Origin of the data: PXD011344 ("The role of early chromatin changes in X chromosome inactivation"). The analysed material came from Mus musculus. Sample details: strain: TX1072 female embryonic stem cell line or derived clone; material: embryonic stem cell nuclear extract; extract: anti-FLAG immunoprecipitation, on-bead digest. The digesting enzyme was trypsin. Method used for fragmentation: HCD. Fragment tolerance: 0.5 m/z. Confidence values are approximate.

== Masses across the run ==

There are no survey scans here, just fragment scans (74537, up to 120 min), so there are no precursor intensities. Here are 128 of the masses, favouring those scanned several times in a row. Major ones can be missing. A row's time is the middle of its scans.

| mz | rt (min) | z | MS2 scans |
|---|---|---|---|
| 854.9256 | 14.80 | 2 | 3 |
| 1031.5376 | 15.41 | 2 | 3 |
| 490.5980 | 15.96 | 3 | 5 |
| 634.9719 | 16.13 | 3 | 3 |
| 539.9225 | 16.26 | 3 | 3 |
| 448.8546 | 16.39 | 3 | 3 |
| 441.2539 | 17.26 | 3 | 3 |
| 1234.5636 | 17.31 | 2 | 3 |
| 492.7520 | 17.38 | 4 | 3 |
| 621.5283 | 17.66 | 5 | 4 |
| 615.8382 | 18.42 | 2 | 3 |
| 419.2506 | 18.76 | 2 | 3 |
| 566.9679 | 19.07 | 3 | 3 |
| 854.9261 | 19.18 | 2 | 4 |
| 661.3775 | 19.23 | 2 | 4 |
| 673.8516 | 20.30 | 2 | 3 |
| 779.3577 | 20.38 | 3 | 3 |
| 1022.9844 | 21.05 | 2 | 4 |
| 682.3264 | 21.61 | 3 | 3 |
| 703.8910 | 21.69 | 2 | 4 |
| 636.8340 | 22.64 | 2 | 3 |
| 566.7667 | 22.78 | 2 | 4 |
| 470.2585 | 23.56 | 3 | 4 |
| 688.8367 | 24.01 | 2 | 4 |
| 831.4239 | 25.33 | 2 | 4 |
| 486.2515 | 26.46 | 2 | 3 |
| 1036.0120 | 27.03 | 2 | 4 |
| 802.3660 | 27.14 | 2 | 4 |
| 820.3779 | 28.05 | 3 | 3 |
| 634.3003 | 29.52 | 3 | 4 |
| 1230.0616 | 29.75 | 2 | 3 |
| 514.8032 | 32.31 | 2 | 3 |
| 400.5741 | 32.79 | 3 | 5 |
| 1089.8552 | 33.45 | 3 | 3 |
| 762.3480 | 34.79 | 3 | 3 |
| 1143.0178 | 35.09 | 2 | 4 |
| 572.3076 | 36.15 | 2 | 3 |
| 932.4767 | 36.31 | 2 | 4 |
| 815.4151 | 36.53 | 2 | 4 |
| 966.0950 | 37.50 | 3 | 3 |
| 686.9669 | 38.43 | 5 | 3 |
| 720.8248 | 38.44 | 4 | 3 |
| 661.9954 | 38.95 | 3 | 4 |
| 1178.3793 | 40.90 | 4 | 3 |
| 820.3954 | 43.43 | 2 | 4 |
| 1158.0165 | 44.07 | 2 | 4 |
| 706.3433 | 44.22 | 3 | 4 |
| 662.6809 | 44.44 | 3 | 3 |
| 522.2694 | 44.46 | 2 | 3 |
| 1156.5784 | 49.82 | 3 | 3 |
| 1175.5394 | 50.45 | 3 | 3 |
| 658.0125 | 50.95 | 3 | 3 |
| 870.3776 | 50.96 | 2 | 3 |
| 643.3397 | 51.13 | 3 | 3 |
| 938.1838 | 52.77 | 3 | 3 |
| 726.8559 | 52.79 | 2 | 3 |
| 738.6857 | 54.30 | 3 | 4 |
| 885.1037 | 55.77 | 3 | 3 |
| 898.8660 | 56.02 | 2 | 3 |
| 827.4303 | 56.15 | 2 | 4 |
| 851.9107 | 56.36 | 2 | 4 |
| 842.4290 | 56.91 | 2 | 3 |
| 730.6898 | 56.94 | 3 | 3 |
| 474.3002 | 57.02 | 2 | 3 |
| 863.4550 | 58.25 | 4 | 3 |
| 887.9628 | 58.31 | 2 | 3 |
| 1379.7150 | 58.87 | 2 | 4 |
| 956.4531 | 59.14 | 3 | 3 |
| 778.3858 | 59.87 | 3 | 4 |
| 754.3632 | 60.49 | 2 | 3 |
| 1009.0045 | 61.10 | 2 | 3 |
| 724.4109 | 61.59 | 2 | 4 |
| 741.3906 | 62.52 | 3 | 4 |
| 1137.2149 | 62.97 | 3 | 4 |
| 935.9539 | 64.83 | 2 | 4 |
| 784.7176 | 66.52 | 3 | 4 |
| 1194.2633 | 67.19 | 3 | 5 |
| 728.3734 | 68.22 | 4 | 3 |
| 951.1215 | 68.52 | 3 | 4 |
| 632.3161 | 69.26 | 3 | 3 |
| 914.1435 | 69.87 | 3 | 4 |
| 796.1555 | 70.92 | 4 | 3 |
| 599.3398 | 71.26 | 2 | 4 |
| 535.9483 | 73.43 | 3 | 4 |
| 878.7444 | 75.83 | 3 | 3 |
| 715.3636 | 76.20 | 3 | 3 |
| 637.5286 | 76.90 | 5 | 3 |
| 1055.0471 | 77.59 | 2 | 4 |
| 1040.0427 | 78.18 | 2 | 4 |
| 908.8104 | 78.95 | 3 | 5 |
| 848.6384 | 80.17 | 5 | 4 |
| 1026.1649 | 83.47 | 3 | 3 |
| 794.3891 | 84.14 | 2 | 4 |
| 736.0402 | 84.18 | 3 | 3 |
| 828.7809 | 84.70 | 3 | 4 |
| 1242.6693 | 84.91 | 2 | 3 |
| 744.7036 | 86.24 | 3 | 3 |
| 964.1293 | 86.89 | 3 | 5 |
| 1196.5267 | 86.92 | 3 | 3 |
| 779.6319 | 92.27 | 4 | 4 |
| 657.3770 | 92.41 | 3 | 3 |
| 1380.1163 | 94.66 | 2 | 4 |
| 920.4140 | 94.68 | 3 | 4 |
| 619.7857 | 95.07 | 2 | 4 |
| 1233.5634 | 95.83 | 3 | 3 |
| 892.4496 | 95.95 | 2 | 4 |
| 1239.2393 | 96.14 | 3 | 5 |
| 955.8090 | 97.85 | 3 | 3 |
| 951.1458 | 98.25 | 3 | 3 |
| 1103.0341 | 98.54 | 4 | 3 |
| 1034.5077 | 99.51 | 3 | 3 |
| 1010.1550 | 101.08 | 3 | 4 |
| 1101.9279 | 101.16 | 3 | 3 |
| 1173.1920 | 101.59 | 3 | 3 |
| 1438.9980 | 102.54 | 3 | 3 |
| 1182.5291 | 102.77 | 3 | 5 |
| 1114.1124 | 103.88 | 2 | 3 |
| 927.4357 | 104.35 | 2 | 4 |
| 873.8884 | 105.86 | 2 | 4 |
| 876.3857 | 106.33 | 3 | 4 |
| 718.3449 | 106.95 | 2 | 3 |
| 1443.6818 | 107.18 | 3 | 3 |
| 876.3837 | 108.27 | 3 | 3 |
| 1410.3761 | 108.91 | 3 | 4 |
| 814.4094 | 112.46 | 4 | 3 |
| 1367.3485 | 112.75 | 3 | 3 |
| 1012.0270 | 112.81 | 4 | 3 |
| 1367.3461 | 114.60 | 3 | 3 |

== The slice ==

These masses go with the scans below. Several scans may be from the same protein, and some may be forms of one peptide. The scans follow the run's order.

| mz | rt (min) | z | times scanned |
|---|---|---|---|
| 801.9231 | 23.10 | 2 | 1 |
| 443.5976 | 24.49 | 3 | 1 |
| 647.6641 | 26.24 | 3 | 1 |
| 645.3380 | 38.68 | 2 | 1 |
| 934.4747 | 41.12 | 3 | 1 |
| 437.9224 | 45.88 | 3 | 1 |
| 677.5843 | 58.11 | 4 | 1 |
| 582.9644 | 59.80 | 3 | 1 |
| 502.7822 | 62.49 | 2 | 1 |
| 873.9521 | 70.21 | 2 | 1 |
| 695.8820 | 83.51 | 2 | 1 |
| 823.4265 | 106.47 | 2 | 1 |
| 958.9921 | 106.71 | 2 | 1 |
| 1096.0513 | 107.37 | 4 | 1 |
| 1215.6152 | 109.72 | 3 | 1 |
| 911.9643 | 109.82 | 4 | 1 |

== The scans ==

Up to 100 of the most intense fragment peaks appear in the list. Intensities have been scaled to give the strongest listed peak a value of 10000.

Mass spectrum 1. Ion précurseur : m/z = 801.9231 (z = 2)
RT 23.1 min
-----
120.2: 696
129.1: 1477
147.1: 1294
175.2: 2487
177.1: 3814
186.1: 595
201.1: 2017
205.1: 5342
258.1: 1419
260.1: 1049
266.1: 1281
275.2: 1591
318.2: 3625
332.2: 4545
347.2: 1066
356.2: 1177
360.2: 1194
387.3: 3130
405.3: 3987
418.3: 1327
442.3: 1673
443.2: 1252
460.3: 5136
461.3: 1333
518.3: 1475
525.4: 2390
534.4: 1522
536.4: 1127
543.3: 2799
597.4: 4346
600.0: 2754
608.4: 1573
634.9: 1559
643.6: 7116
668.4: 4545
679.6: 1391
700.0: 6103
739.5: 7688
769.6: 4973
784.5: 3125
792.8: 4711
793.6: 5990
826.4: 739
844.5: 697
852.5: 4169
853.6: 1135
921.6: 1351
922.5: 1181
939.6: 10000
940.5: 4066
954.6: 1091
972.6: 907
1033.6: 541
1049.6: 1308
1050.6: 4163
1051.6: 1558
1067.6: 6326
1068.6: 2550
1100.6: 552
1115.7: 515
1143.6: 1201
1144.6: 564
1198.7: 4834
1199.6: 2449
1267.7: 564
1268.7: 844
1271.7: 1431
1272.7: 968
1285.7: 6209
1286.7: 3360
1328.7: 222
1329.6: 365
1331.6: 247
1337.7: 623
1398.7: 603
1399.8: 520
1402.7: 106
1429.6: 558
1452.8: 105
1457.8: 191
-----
Best candidate: GFLSMQSLAAHKGQK (0.99)
Source protein: NEDD4-binding protein 3 (N4bp3, Q8C7U1)
What each peak is:
147.1,y1 +K
275.2,y2 +Q
332.2,y3 +G
460.3,y4 +K
597.4,y5 +H
668.4,y6 +A
739.5,y7 +A
852.5,y8 +L
939.6,y9 +S
1067.6,y10 +Q
534.4,y10(2+)
1198.7,y11 +M
600.0,y11(2+)
1285.7,y12 +S
643.6,y12(2+)
1398.7,y13 +L
700.0,y13(2+)
205.1,b2 +GF
318.2,b3 +L
405.3,b4 +S
536.4,b5 +M
1143.6,b11
1271.7,b12 +K
1328.7,b13 +G
129.1,y1-H2O
258.1,y2-NH3
442.3,y4-H2O
921.6,y9-H2O
1049.6,y10-H2O
1050.6,y10-NH3
525.4,y10-H2O(2+)
1267.7,y12-H2O
1268.7,y12-NH3
387.3,b4-H2O
518.3,b5-H2O
177.1,a2
1115.7,a11
792.8,p-H2O(2+)
120.2,imm(F)
461.3,y4 13C
853.6,y8 13C
940.5,y9 13C
1051.6,y10-NH3 13C
1068.6,y10 13C
1144.6,b11 13C
1199.6,y11 13C
1272.7,b12 13C
1286.7,y12 13C
1399.8,y13 13C

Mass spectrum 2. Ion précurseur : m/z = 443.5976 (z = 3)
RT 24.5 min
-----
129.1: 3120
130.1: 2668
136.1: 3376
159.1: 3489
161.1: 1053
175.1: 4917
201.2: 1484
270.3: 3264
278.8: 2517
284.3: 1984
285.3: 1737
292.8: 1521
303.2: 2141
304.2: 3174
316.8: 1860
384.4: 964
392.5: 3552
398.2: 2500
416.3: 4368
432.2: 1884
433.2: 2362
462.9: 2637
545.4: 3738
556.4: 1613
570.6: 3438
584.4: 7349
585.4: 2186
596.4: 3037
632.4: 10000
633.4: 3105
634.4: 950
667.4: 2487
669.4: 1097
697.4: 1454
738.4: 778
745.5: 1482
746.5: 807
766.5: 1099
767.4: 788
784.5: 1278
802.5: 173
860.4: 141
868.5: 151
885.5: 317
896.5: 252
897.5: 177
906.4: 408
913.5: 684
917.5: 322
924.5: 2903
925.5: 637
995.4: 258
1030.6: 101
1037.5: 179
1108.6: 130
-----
Best candidate: QRLWLSELKR (0.99)
Source protein: NEDD4-binding protein 3 (N4bp3, Q8C7U1)
What each peak is:
175.1,y1 +R
303.2,y2 +K
416.3,y3 +L
545.4,y4 +E
632.4,y5 +S
316.8,y5(2+)
745.5,y6 +L
398.2,b3 +QRL
584.4,b4 +W
292.8,b4(2+)
697.4,b5 +L
784.5,b6 +S
392.5,b6(2+)
913.5,b7 +E
766.5,b6-H2O
896.5,b7-NH3
556.4,a4
885.5,a7
159.1,imm(W)
585.4,b4 13C
633.4,y5 13C
746.5,y6 13C
897.5,b7-NH3 13C

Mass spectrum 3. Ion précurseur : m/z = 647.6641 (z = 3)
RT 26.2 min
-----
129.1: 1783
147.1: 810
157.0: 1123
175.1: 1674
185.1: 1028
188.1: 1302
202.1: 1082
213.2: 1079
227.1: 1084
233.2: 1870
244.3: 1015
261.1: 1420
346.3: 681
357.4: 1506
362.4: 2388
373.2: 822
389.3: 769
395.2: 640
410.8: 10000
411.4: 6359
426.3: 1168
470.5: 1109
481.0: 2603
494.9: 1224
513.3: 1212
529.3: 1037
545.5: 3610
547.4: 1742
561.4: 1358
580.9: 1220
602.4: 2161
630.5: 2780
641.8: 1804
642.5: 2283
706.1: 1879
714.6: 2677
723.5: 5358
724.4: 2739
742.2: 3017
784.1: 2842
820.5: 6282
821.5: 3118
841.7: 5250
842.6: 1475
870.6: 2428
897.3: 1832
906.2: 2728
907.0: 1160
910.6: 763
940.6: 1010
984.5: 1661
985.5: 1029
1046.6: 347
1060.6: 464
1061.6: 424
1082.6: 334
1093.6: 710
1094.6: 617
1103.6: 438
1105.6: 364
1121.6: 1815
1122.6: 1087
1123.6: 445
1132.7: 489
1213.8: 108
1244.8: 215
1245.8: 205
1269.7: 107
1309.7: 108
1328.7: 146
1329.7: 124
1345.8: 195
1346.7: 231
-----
Best candidate: SNGSLHTLACHPPLSPGPR (0.99)
Source protein: NEDD4-binding protein 3 (N4bp3, Q8C7U1)
What each peak is:
175.1,y1 +R
426.3,y4 +PGP
513.3,y5 +S
723.5,y7 +PL
362.4,y7(2+)
820.5,y8 +P
410.8,y8(2+)
1060.6,y10 +CH
1244.8,y12 +LA
1345.8,y13 +T
742.2,y14(2+) +H
841.7,y16(2+) +SL
870.6,y17(2+) +G
580.9,y17(3+)
202.1,b2 +SN
346.3,b4 +GS
984.5,b10
1121.6,b11 +H
561.4,b11(2+)
940.6,y9-NH3
470.5,y9-H2O(2+)
185.1,b2-NH3
1103.6,b11-H2O
706.1,b14-H2O(2+)
641.8,p-H2O(3+)
724.4,y7 13C
821.5,y8 13C
985.5,b10 13C
1122.6,b11 13C
1245.8,y12 13C

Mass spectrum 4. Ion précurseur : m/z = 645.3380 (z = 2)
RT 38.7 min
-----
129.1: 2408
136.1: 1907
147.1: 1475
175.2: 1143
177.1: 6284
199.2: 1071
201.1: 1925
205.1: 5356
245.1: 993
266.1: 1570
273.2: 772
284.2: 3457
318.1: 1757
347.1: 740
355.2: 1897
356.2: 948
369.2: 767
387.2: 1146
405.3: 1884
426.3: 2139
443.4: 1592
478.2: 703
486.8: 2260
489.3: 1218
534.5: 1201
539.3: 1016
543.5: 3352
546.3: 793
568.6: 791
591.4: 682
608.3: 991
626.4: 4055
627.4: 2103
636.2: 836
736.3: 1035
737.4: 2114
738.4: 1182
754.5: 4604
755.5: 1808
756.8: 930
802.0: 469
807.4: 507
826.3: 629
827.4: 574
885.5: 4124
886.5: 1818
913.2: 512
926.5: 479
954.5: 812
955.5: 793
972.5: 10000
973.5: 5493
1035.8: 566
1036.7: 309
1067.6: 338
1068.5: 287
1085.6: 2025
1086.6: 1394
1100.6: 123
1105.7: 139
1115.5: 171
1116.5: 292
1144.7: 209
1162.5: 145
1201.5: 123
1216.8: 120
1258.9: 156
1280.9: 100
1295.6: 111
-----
Against scan 1, the neutral mass is about 313.17 Da lighter. Recurring here: that scan's b2, b3, b4 and y1. Moved by the same mass: that scan's y5 to 284.2 (y2 here), y6 to 355.2 (y3 here), y7 to 426.3 (y4 here), y8 to 539.3 (y5 here), y9 to 626.4 (y6 here).
Best candidate: GFLSMQSLAAHK (0.99)
Source protein: NEDD4-binding protein 3 (N4bp3, Q8C7U1)
What each peak is:
147.1,y1 +K
284.2,y2 +H
355.2,y3 +A
426.3,y4 +A
539.3,y5 +L
626.4,y6 +S
754.5,y7 +Q
885.5,y8 +M
443.4,y8(2+)
972.5,y9 +S
486.8,y9(2+)
1085.6,y10 +L
543.5,y10(2+)
205.1,b2 +GF
318.1,b3 +L
405.3,b4 +S
129.1,y1-H2O
266.1,y2-H2O
736.3,y7-H2O
737.4,y7-NH3
954.5,y9-H2O
1067.6,y10-H2O
534.5,y10-H2O(2+)
387.2,b4-H2O
177.1,a2
627.4,y6 13C
738.4,y7-NH3 13C
755.5,y7 13C
886.5,y8 13C
973.5,y9 13C
1086.6,y10 13C

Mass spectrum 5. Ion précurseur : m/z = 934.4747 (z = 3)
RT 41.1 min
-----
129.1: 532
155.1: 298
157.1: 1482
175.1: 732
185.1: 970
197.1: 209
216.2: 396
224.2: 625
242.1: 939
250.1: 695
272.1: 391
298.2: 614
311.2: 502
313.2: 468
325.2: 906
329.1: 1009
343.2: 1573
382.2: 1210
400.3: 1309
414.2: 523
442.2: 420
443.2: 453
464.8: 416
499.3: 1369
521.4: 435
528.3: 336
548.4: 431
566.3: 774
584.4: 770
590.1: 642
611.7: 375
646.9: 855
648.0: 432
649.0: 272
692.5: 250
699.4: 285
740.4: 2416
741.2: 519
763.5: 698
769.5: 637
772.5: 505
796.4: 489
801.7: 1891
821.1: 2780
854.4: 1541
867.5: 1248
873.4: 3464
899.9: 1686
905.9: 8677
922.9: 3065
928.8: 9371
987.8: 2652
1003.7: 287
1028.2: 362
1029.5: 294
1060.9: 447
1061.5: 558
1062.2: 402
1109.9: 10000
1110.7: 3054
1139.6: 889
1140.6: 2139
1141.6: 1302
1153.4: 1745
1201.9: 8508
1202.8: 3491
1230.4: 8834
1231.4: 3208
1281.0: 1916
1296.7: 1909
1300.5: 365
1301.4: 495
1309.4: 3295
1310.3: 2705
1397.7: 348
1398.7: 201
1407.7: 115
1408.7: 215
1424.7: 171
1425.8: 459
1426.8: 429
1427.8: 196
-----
Best candidate: SPGTGPSPFSSSLGHINHLGGSLDRAPR (0.99)
Source protein: NEDD4-binding protein 3 (N4bp3, Q8C7U1)
What each peak is:
175.1,y1 +R
272.1,y2 +P
499.3,y4 +RA
250.1,y4(2+)
464.8,y9(2+)
521.4,y10(2+) +L
646.9,y12(2+) +NH
987.8,y19(2+)
1109.9,y21(2+) +PF
740.4,y21(3+)
1153.4,y22(2+) +S
1201.9,y23(2+) +P
801.7,y23(3+)
1281.0,y25(2+) +TG
1309.4,y26(2+) +G
873.4,y26(3+)
905.9,y27(3+) +P
185.1,b2 +SP
242.1,b3 +G
400.3,b5 +TG
584.4,b7 +PS
796.4,y7-H2O
224.2,b3-H2O
382.2,b5-H2O
157.1,a2 or y1-H2O
325.2,b4-H2O or y3-H2O
343.2,y3 or b4
854.4,y8-NH3 or y25(3+)
867.5,y26-H2O(3+) or y26-NH3(3+)
1230.4,y24(2+) or b25(2+)
928.8,p-H2O(3+)

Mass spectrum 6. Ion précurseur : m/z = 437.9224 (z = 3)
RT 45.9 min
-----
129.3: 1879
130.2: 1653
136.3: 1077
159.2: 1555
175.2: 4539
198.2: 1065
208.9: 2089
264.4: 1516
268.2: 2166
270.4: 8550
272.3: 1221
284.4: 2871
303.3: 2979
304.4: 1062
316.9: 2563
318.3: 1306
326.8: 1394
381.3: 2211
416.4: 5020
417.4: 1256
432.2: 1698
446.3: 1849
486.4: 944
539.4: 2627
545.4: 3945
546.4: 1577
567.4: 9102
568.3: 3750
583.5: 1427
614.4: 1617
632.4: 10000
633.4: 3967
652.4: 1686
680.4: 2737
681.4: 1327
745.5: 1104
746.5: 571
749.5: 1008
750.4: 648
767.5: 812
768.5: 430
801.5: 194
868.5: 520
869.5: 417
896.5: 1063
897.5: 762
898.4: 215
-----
Against scan 2, the neutral mass is about 17.03 Da lighter. The peaks in common include scan 2's y1, y2, y3, y4, y5, y5(2+) and y6. Shifted by that mass, divided by the ion's charge: that scan's b3 to 381.3, b4 to 567.4, b4(2+) to 284.4, b5 to 680.4, b6 to 767.5.
Best candidate: [-17.0265]-QRLWLSELKR (0.99)
Source protein: NEDD4-binding protein 3 (N4bp3, Q8C7U1)
What each peak is:
175.2,y1 +R
303.3,y2 +K
416.4,y3 +L
208.9,y3(2+)
545.4,y4 +E
632.4,y5 +S
316.9,y5(2+)
745.5,y6 +L
268.2,b2 +[-17.0265]-QR
381.3,b3 +L
567.4,b4 +W
284.4,b4(2+)
680.4,b5 +L
767.5,b6 +S
896.5,b7 +E
614.4,y5-H2O
749.5,b6-H2O
539.4,a4
868.5,a7
432.2,p-H2O(3+)
159.2,imm(W)
417.4,y3 13C
546.4,y4 13C
568.3,b4 13C
633.4,y5 13C
681.4,b5 13C
746.5,y6 13C
768.5,b6 13C
897.5,b7 13C

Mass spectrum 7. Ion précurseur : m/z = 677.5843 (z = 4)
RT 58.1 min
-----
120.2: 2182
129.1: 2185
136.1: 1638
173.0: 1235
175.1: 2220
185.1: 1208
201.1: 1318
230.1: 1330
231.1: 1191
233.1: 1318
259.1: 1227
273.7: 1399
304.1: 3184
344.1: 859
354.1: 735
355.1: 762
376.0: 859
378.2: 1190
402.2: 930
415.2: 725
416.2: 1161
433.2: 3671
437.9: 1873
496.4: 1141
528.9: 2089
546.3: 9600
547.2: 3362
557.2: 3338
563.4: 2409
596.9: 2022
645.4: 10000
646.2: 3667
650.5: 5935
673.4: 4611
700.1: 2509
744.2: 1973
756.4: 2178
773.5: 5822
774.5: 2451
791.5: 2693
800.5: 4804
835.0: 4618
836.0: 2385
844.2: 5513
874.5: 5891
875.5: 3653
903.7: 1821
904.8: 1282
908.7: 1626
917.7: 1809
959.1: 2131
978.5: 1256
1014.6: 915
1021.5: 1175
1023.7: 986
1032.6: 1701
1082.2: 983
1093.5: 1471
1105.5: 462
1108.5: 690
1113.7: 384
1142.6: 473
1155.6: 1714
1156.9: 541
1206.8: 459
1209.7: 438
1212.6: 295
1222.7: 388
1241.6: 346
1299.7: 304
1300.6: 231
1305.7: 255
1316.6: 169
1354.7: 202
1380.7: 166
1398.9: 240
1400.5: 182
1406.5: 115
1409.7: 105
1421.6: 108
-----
Best candidate: EELKRDLGDQDVSNSFTQVLEER (0.99)
Source protein: NEDD4-binding protein 3 (N4bp3, Q8C7U1)
What each peak is:
175.1,y1 +R
304.1,y2 +E
433.2,y3 +E
546.3,y4 +L
273.7,y4(2+)
645.4,y5 +V
773.5,y6 +Q
874.5,y7 +T
437.9,y7(2+)
1021.5,y8 +F
1108.5,y9 +S
1222.7,y10 +N
259.1,b2 +EE
528.9,b9(2+)
1299.7,b11 +QD
650.5,b11(2+)
700.1,b12(2+) +V
800.5,b14(2+) +SN
844.2,b15(2+) +S
917.7,b16(2+) +F
415.2,y3-H2O
416.2,y3-NH3
756.4,y6-NH3
354.1,b3-H2O
355.1,b3-NH3
1380.7,b12-H2O
791.5,b14-H2O(2+)
835.0,b15-H2O(2+)
908.7,b16-H2O(2+)
959.1,b17-H2O(2+)
673.4,p-H2O(4+)
120.2,imm(F)
547.2,y4 13C
646.2,y5 13C
774.5,y6 13C
875.5,y7 13C
1300.6,b11 13C

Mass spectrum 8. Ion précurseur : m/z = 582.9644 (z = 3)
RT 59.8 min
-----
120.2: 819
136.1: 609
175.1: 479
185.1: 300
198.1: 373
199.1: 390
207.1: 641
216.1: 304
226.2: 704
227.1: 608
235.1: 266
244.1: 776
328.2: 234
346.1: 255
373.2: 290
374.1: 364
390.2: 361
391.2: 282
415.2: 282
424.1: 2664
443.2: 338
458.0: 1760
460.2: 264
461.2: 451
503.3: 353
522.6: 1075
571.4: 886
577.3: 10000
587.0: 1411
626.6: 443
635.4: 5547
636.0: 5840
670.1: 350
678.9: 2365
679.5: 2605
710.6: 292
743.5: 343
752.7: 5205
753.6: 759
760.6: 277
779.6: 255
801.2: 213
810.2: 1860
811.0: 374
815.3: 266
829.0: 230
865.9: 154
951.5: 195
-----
Best candidate: QDFSPEELRAALAGSR (0.99)
Source protein: NEDD4-binding protein 3 (N4bp3, Q8C7U1)
What each peak is:
175.1,y1 +R
390.2,y4 +AGS
503.3,y5 +L
458.0,y9(2+)
522.6,y10(2+) +E
587.0,y11(2+) +E
635.4,y12(2+) +P
424.1,y12(3+)
678.9,y13(2+) +S
752.7,y14(2+) +F
810.2,y15(2+) +D
679.5,b12(2+)
226.2,b2-H2O
374.1,b3-NH3
460.2,b4-H2O
461.2,b4-NH3
815.3,b7-H2O
216.1,a2
577.3,p-H2O(3+)
120.2,imm(F)

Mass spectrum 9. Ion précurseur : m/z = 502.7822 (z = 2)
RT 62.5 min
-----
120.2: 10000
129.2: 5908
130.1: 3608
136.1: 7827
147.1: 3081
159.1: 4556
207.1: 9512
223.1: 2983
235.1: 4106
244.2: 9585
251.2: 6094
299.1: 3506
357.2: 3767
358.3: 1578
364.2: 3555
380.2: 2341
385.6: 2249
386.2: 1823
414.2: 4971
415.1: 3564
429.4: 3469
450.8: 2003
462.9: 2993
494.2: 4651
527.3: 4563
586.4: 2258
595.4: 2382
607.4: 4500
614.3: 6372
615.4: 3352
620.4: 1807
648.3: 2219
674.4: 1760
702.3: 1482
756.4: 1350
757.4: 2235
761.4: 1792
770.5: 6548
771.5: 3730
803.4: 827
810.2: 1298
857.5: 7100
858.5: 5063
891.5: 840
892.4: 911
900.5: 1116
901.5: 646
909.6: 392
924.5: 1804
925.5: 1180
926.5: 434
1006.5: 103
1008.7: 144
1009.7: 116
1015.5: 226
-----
Best candidate: FSYLHLPK (0.99)
Source protein: NEDD4-binding protein 3 (N4bp3, Q8C7U1)
What each peak is:
147.1,y1 +K
244.2,y2 +P
357.2,y3 +L
607.4,y5 +LH
770.5,y6 +Y
386.2,y6(2+)
857.5,y7 +S
429.4,y7(2+)
235.1,b2 +FS
648.3,b5 +YLH
761.4,b6 +L
129.2,y1-H2O
380.2,b3-H2O
207.1,a2
136.1,imm(Y)
771.5,y6 13C

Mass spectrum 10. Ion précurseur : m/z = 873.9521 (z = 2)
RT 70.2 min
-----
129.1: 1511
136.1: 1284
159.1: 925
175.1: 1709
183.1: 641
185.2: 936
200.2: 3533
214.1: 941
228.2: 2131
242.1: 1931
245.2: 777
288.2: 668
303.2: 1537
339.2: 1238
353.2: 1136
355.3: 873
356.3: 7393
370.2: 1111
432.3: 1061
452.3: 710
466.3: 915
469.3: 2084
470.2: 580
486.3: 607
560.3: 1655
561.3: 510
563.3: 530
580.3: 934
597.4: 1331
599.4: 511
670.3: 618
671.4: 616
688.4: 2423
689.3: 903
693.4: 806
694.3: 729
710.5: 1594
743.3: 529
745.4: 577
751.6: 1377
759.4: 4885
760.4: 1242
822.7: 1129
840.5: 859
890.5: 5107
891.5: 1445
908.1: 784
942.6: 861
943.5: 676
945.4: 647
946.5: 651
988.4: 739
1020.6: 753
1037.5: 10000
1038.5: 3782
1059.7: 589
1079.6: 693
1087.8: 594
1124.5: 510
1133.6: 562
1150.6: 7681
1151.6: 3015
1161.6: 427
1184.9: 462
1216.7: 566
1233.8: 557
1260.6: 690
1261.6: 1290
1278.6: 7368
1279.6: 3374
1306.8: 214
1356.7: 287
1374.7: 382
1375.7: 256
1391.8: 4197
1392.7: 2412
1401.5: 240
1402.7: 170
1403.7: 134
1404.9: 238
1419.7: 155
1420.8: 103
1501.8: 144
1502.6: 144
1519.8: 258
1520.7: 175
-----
Best candidate: NLQLQLFMAQQEQR (0.99)
Source protein: NEDD4-binding protein 3 (N4bp3, Q8C7U1)
What each peak is:
175.1,y1 +R
303.2,y2 +Q
432.3,y3 +E
560.3,y4 +Q
688.4,y5 +Q
759.4,y6 +A
890.5,y7 +M
1037.5,y8 +F
1150.6,y9 +L
1278.6,y10 +Q
1391.8,y11 +L
1519.8,y12 +Q
228.2,b2 +NL
356.3,b3 +Q
469.3,b4 +L
597.4,b5 +Q
710.5,b6 +L
1059.7,b9 +FMA
670.3,y5-H2O
1020.6,y8-NH3
1133.6,y9-NH3
1260.6,y10-H2O
1261.6,y10-NH3
1374.7,y11-NH3
1501.8,y12-H2O
751.6,y12-H2O(2+)
339.2,b3-NH3
452.3,b4-NH3
580.3,b5-NH3
693.4,b6-NH3
840.5,b7-NH3
200.2,a2
470.2,b4 13C
561.3,y4 13C
689.3,y5 13C
760.4,y6 13C
891.5,y7 13C
1038.5,y8 13C
1151.6,y9 13C
1279.6,y10 13C
1375.7,y11-NH3 13C
1392.7,y11 13C
1502.6,y12-H2O 13C
1520.7,y12 13C

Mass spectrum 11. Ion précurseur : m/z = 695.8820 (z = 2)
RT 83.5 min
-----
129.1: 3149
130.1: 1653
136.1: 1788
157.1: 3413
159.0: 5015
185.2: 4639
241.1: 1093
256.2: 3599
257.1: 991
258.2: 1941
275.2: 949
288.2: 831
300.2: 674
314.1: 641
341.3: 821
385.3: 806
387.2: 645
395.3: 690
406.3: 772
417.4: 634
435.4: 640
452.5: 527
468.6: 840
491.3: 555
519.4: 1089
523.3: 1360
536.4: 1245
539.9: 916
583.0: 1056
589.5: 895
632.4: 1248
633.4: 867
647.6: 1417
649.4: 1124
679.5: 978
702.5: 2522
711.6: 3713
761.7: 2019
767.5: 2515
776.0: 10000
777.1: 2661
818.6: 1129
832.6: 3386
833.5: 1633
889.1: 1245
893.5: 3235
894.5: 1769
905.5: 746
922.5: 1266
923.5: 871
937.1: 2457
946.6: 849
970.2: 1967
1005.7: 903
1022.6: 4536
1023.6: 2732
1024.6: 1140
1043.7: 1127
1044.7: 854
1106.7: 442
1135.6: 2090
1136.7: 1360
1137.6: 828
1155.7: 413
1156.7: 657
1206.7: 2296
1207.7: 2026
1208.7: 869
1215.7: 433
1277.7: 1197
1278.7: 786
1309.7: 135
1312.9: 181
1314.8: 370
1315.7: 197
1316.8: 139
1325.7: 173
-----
Best candidate: IAALEDELTFLR (0.99)
Source protein: Mitochondrial fission regulator 2 (Mtfr2, Q8VED8)
What each peak is:
288.2,y2 +LR
435.4,y3 +F
536.4,y4 +T
649.4,y5 +L
893.5,y7 +DE
1022.6,y8 +E
1135.6,y9 +L
1206.7,y10 +A
1277.7,y11 +A
185.2,b2 +IA
256.2,b3 +A
417.4,y3-H2O
519.4,y4-NH3
632.4,y5-NH3
157.1,a2
341.3,a4
894.5,y7 13C
1023.6,y8 13C
1136.7,y9 13C
1207.7,y10 13C
1278.7,y11 13C

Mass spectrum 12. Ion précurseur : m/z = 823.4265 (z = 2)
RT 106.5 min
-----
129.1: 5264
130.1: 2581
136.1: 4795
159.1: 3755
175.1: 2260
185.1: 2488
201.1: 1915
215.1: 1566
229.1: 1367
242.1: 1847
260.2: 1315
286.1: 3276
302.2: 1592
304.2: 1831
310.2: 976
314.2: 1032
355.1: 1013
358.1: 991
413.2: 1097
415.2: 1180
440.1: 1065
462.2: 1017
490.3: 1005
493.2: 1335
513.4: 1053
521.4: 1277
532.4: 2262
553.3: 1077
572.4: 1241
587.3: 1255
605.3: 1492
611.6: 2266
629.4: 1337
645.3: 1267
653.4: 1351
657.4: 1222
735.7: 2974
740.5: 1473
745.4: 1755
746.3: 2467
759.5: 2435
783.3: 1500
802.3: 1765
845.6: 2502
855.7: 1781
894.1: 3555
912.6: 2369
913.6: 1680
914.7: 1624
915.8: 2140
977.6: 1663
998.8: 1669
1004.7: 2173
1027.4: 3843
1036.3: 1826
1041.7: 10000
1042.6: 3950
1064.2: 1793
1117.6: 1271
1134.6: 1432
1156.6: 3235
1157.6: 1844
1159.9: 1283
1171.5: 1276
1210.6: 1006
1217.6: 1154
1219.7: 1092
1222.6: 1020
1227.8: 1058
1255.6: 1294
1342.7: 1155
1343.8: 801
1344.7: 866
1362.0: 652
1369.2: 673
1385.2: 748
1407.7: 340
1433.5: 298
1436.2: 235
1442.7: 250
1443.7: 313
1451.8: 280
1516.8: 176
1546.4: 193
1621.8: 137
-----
Best candidate: SSEWDPVSLISNALK (0.99)
Source protein: Mitochondrial fission regulator 2 (Mtfr2, Q8VED8)
What each peak is:
260.2,y2 +LK
532.4,y5 +SNA
645.3,y6 +I
845.6,y8 +SL
1041.7,y10 +PV
521.4,y10(2+)
1156.6,y11 +D
1342.7,y12 +W
175.1,b2 +SS
304.2,b3 +E
490.3,b4 +W
605.3,b5 +D
129.1,y1-H2O
242.1,y2-H2O
314.2,y3-NH3
740.5,y7-H2O
286.1,b3-H2O
587.3,b5-H2O
783.3,b7-H2O
462.2,a4
159.1,imm(W)
1042.6,y10 13C
1157.6,y11 13C
1343.8,y12 13C

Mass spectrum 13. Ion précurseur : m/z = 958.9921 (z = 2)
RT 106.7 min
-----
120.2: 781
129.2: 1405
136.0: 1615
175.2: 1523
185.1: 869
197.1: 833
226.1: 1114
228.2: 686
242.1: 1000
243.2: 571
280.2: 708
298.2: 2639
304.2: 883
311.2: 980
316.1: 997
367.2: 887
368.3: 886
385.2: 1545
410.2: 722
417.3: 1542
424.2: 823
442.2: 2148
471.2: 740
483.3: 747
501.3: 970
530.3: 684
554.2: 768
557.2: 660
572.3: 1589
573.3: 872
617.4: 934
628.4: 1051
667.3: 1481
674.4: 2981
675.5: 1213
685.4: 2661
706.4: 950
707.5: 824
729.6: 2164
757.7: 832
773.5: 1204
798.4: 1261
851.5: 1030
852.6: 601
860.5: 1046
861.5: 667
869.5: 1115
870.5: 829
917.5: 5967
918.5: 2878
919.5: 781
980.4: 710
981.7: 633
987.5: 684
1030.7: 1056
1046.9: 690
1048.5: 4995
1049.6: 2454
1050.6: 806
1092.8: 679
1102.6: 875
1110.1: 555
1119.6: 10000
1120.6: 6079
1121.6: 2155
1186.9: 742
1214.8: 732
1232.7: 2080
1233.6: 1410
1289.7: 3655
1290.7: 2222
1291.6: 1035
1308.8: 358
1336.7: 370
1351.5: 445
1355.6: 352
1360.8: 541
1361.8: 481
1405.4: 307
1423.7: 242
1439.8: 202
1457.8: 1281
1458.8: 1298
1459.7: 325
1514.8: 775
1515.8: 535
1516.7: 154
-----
Best candidate: [+42.0106]-ATTSGPAGIAMGSVGSLLER (0.99)
Source protein: NEDD4-binding protein 3 (N4bp3, Q8C7U1)
What each peak is:
175.2,y1 +R
304.2,y2 +E
417.3,y3 +L
530.3,y4 +L
617.4,y5 +S
674.4,y6 +G
773.5,y7 +V
860.5,y8 +S
917.5,y9 +G
1048.5,y10 +M
1119.6,y11 +A
1232.7,y12 +I
1289.7,y13 +G
1360.8,y14 +A
1457.8,y15 +P
729.6,y15(2+)
1514.8,y16 +G
316.1,b3 +[+42.0106]-ATT
557.2,b6 +SGP
628.4,b7 +A
685.4,b8 +G
798.4,b9 +I
869.5,b10 +A
1102.6,y11-NH3
1214.8,y12-H2O
1439.8,y15-H2O
197.1,b2-H2O
298.2,b3-H2O
385.2,b4-H2O
442.2,b5-H2O
667.3,b8-H2O
851.5,b10-H2O
675.5,y6 13C
852.6,b10-H2O 13C
861.5,y8 13C
918.5,y9 13C
1049.6,y10 13C
1120.6,y11 13C
1233.6,y12 13C
1290.7,y13 13C
1361.8,y14 13C
1458.8,y15 13C
1515.8,y16 13C

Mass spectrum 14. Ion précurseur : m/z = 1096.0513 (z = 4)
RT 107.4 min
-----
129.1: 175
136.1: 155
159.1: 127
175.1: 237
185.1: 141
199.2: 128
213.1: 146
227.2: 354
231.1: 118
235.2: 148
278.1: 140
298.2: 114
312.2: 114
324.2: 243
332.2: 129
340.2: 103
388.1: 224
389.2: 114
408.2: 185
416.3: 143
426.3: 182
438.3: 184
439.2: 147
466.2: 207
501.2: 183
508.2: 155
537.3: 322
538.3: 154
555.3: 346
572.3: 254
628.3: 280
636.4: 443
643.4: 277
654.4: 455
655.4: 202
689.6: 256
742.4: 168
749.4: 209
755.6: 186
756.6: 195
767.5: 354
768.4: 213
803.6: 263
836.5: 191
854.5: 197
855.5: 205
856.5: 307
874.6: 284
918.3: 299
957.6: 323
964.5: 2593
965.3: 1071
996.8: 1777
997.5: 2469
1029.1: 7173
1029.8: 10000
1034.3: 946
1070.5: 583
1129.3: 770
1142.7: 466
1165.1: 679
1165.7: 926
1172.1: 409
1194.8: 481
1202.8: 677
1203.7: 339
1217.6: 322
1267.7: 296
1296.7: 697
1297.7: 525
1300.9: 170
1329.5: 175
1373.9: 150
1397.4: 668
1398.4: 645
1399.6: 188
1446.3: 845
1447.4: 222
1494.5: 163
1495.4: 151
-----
Best candidate: ESGPLAVLSCLPEPPPPYEFSCPTTEEVAVLPEAREELKR as its M+1 isotope (0.30) or ESGPLAVLSCLPEPPPPYEFSCPTTEEVAVLPEAR[+0.9840]EELKR (0.05)
Deamidation and a 13C precursor both add about 1 Da.
Source protein: NEDD4-binding protein 3 (N4bp3, Q8C7U1), if the peptide is right
What each peak is for the first candidate:
175.1,y1 +R
1034.3,y18(2+)
1129.3,y20(2+) +SC
1202.8,y21(2+) +F
1397.4,y24(2+) +PYE
964.5,y25(3+) +P
996.8,y26(3+) +P
1029.1,y27(3+) +P
555.3,b6
654.4,b7 +V
767.5,b8 +L
957.6,b10 +SC
1070.5,b11 +L
1296.7,b13 +PE
466.2,b5-H2O
537.3,b6-H2O
636.4,b7-H2O
749.4,b8-H2O
538.3,b6-H2O 13C
655.4,b7 13C
768.4,b8 13C
1297.7,b13 13C

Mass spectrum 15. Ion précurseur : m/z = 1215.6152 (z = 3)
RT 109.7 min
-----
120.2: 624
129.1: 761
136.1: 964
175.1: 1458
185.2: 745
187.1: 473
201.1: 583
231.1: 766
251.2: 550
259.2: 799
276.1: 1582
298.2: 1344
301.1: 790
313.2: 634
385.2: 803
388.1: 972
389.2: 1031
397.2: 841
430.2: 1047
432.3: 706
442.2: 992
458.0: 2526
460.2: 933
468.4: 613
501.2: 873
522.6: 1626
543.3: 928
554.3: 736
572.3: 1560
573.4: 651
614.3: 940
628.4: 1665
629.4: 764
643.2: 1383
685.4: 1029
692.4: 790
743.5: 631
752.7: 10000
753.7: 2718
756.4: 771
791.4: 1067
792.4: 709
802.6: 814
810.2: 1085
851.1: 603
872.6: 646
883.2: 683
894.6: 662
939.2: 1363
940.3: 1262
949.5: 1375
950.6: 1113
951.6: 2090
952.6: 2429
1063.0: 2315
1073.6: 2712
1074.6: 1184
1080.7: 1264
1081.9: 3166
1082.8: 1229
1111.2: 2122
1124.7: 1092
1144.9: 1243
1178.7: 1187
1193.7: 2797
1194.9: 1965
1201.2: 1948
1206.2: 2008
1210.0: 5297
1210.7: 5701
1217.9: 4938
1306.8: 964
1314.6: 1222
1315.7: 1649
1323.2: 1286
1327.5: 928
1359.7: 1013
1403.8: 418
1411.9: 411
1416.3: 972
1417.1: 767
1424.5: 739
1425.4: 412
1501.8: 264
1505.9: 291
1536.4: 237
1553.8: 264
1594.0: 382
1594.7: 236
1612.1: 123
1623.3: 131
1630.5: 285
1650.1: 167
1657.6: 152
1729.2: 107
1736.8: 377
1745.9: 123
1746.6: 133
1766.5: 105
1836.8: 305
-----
Relative to scan 8, the neutral mass is about 1897.95 Da heavier. The peaks in common include scan 8's y1, y9(2+), y10(2+), y14(2+) and y15(2+).
Best candidate: [+42.0106]-ATTSGPAGIAMGSVGSLLERQDFSPEELRAALAGSR (0.90)
Source protein: NEDD4-binding protein 3 (N4bp3, Q8C7U1)
What each peak is:
175.1,y1 +R
458.0,y9(2+)
522.6,y10(2+) +E
752.7,y14(2+)
810.2,y15(2+) +D
1323.2,y25(2+)
1424.5,y27(2+) +AM
1081.9,y32(3+)
460.2,b5
685.4,b8 +PAG
301.1,y3-H2O
298.2,b3-H2O
385.2,b4-H2O
442.2,b5-H2O
187.1,a2
432.3,a5
1359.7,a16
628.4,b7 or y7-NH3
1210.0,p-H2O(3+)
120.2,imm(F)

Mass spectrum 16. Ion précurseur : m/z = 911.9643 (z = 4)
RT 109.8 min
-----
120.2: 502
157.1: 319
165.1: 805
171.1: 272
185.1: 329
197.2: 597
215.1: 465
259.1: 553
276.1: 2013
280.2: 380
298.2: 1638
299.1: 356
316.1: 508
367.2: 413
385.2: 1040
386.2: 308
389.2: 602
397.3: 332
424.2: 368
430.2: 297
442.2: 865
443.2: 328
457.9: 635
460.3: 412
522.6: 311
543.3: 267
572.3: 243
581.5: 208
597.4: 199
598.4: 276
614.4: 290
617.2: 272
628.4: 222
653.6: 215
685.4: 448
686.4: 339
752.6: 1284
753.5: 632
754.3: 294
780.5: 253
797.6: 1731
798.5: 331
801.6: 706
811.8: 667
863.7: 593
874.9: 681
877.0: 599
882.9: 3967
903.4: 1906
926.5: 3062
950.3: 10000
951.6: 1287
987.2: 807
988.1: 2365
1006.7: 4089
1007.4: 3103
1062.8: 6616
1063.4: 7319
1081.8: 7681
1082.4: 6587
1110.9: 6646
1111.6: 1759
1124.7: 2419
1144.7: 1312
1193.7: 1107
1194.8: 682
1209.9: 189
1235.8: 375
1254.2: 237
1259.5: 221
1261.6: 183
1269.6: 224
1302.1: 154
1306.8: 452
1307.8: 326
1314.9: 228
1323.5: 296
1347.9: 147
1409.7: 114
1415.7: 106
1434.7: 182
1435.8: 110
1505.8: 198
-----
The same neutral mass as scan 15, at another charge and at about the same time. Recurring here: that scan's b5, b8, y9(2+), y14(2+), y25(2+) and y32(3+).
Best candidate: [+42.0106]-ATTSGPAGIAMGSVGSLLERQDFSPEELRAALAGSR (0.99)
Source protein: NEDD4-binding protein 3 (N4bp3, Q8C7U1)
What each peak is:
457.9,y9(2+)
1269.6,y12 +PEE
752.6,y14(2+) +FS
1323.5,y25(2+)
882.9,y25(3+)
926.5,y26(3+) +M
1006.7,y29(3+) +GIA
1081.8,y32(3+) +GPA
1110.9,y33(3+) +S
215.1,b2 +[+42.0106]-AT
316.1,b3 +T
460.3,b5 +SG
685.4,b8 +PAG
950.3,b20(2+)
157.1,y1-H2O
197.2,b2-H2O
298.2,b3-H2O
385.2,b4-H2O
442.2,b5-H2O
780.5,b9-H2O
1062.8,y31(3+) or b22-H2O(2+)
1144.7,b13 or y34(3+)
120.2,imm(F)
386.2,b4-H2O 13C
443.2,b5-H2O 13C

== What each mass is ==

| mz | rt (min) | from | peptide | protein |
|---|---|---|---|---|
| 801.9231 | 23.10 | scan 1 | GFLSMQSLAAHKGQK | N4bp3 |
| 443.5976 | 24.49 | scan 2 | QRLWLSELKR | N4bp3 |
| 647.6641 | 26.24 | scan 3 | SNGSLHTLACHPPLSPGPR | N4bp3 |
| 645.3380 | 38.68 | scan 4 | GFLSMQSLAAHK | N4bp3 |
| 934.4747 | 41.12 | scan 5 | SPGTGPSPFSSSLGHINHLGGSLDRAPR | N4bp3 |
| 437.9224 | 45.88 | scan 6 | [-17.0265]-QRLWLSELKR | N4bp3 |
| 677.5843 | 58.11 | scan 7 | EELKRDLGDQDVSNSFTQVLEER | N4bp3 |
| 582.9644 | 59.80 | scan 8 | QDFSPEELRAALAGSR | N4bp3 |
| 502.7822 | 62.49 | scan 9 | FSYLHLPK | N4bp3 |
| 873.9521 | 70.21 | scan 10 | NLQLQLFMAQQEQR | N4bp3 |
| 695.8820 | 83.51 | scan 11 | IAALEDELTFLR | Mtfr2 |
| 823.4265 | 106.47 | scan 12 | SSEWDPVSLISNALK | Mtfr2 |
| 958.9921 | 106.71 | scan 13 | [+42.0106]-ATTSGPAGIAMGSVGSLLER | N4bp3 |
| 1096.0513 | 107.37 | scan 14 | ESGPLAVLSCLPEPPPPYEFSCPTTEEVAVLPEAREELKR as its M+1 isotope (only a guess) | N4bp3, if the peptide is right |
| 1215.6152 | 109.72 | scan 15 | [+42.0106]-ATTSGPAGIAMGSVGSLLERQDFSPEELRAALAGSR | N4bp3 |
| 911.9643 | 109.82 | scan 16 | [+42.0106]-ATTSGPAGIAMGSVGSLLERQDFSPEELRAALAGSR | N4bp3 |

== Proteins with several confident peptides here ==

- Scans 1, 2, 3, 4, 5, 6, 7, 8, 9, 10, 13, 15 and 16: 11 peptides of NEDD4-binding protein 3 (N4bp3, Q8C7U1). These scans cover residues 2-37, 56-63, 123-137, 141-159, 194-221, 260-292 and 311-324 of its 537 residues. Scan 14 may belong here too.
- Scans 11 and 12: 2 peptides of Mitochondrial fission regulator 2 (Mtfr2, Q8VED8). These scans cover residues 160-171 and 317-331 of its 361 residues.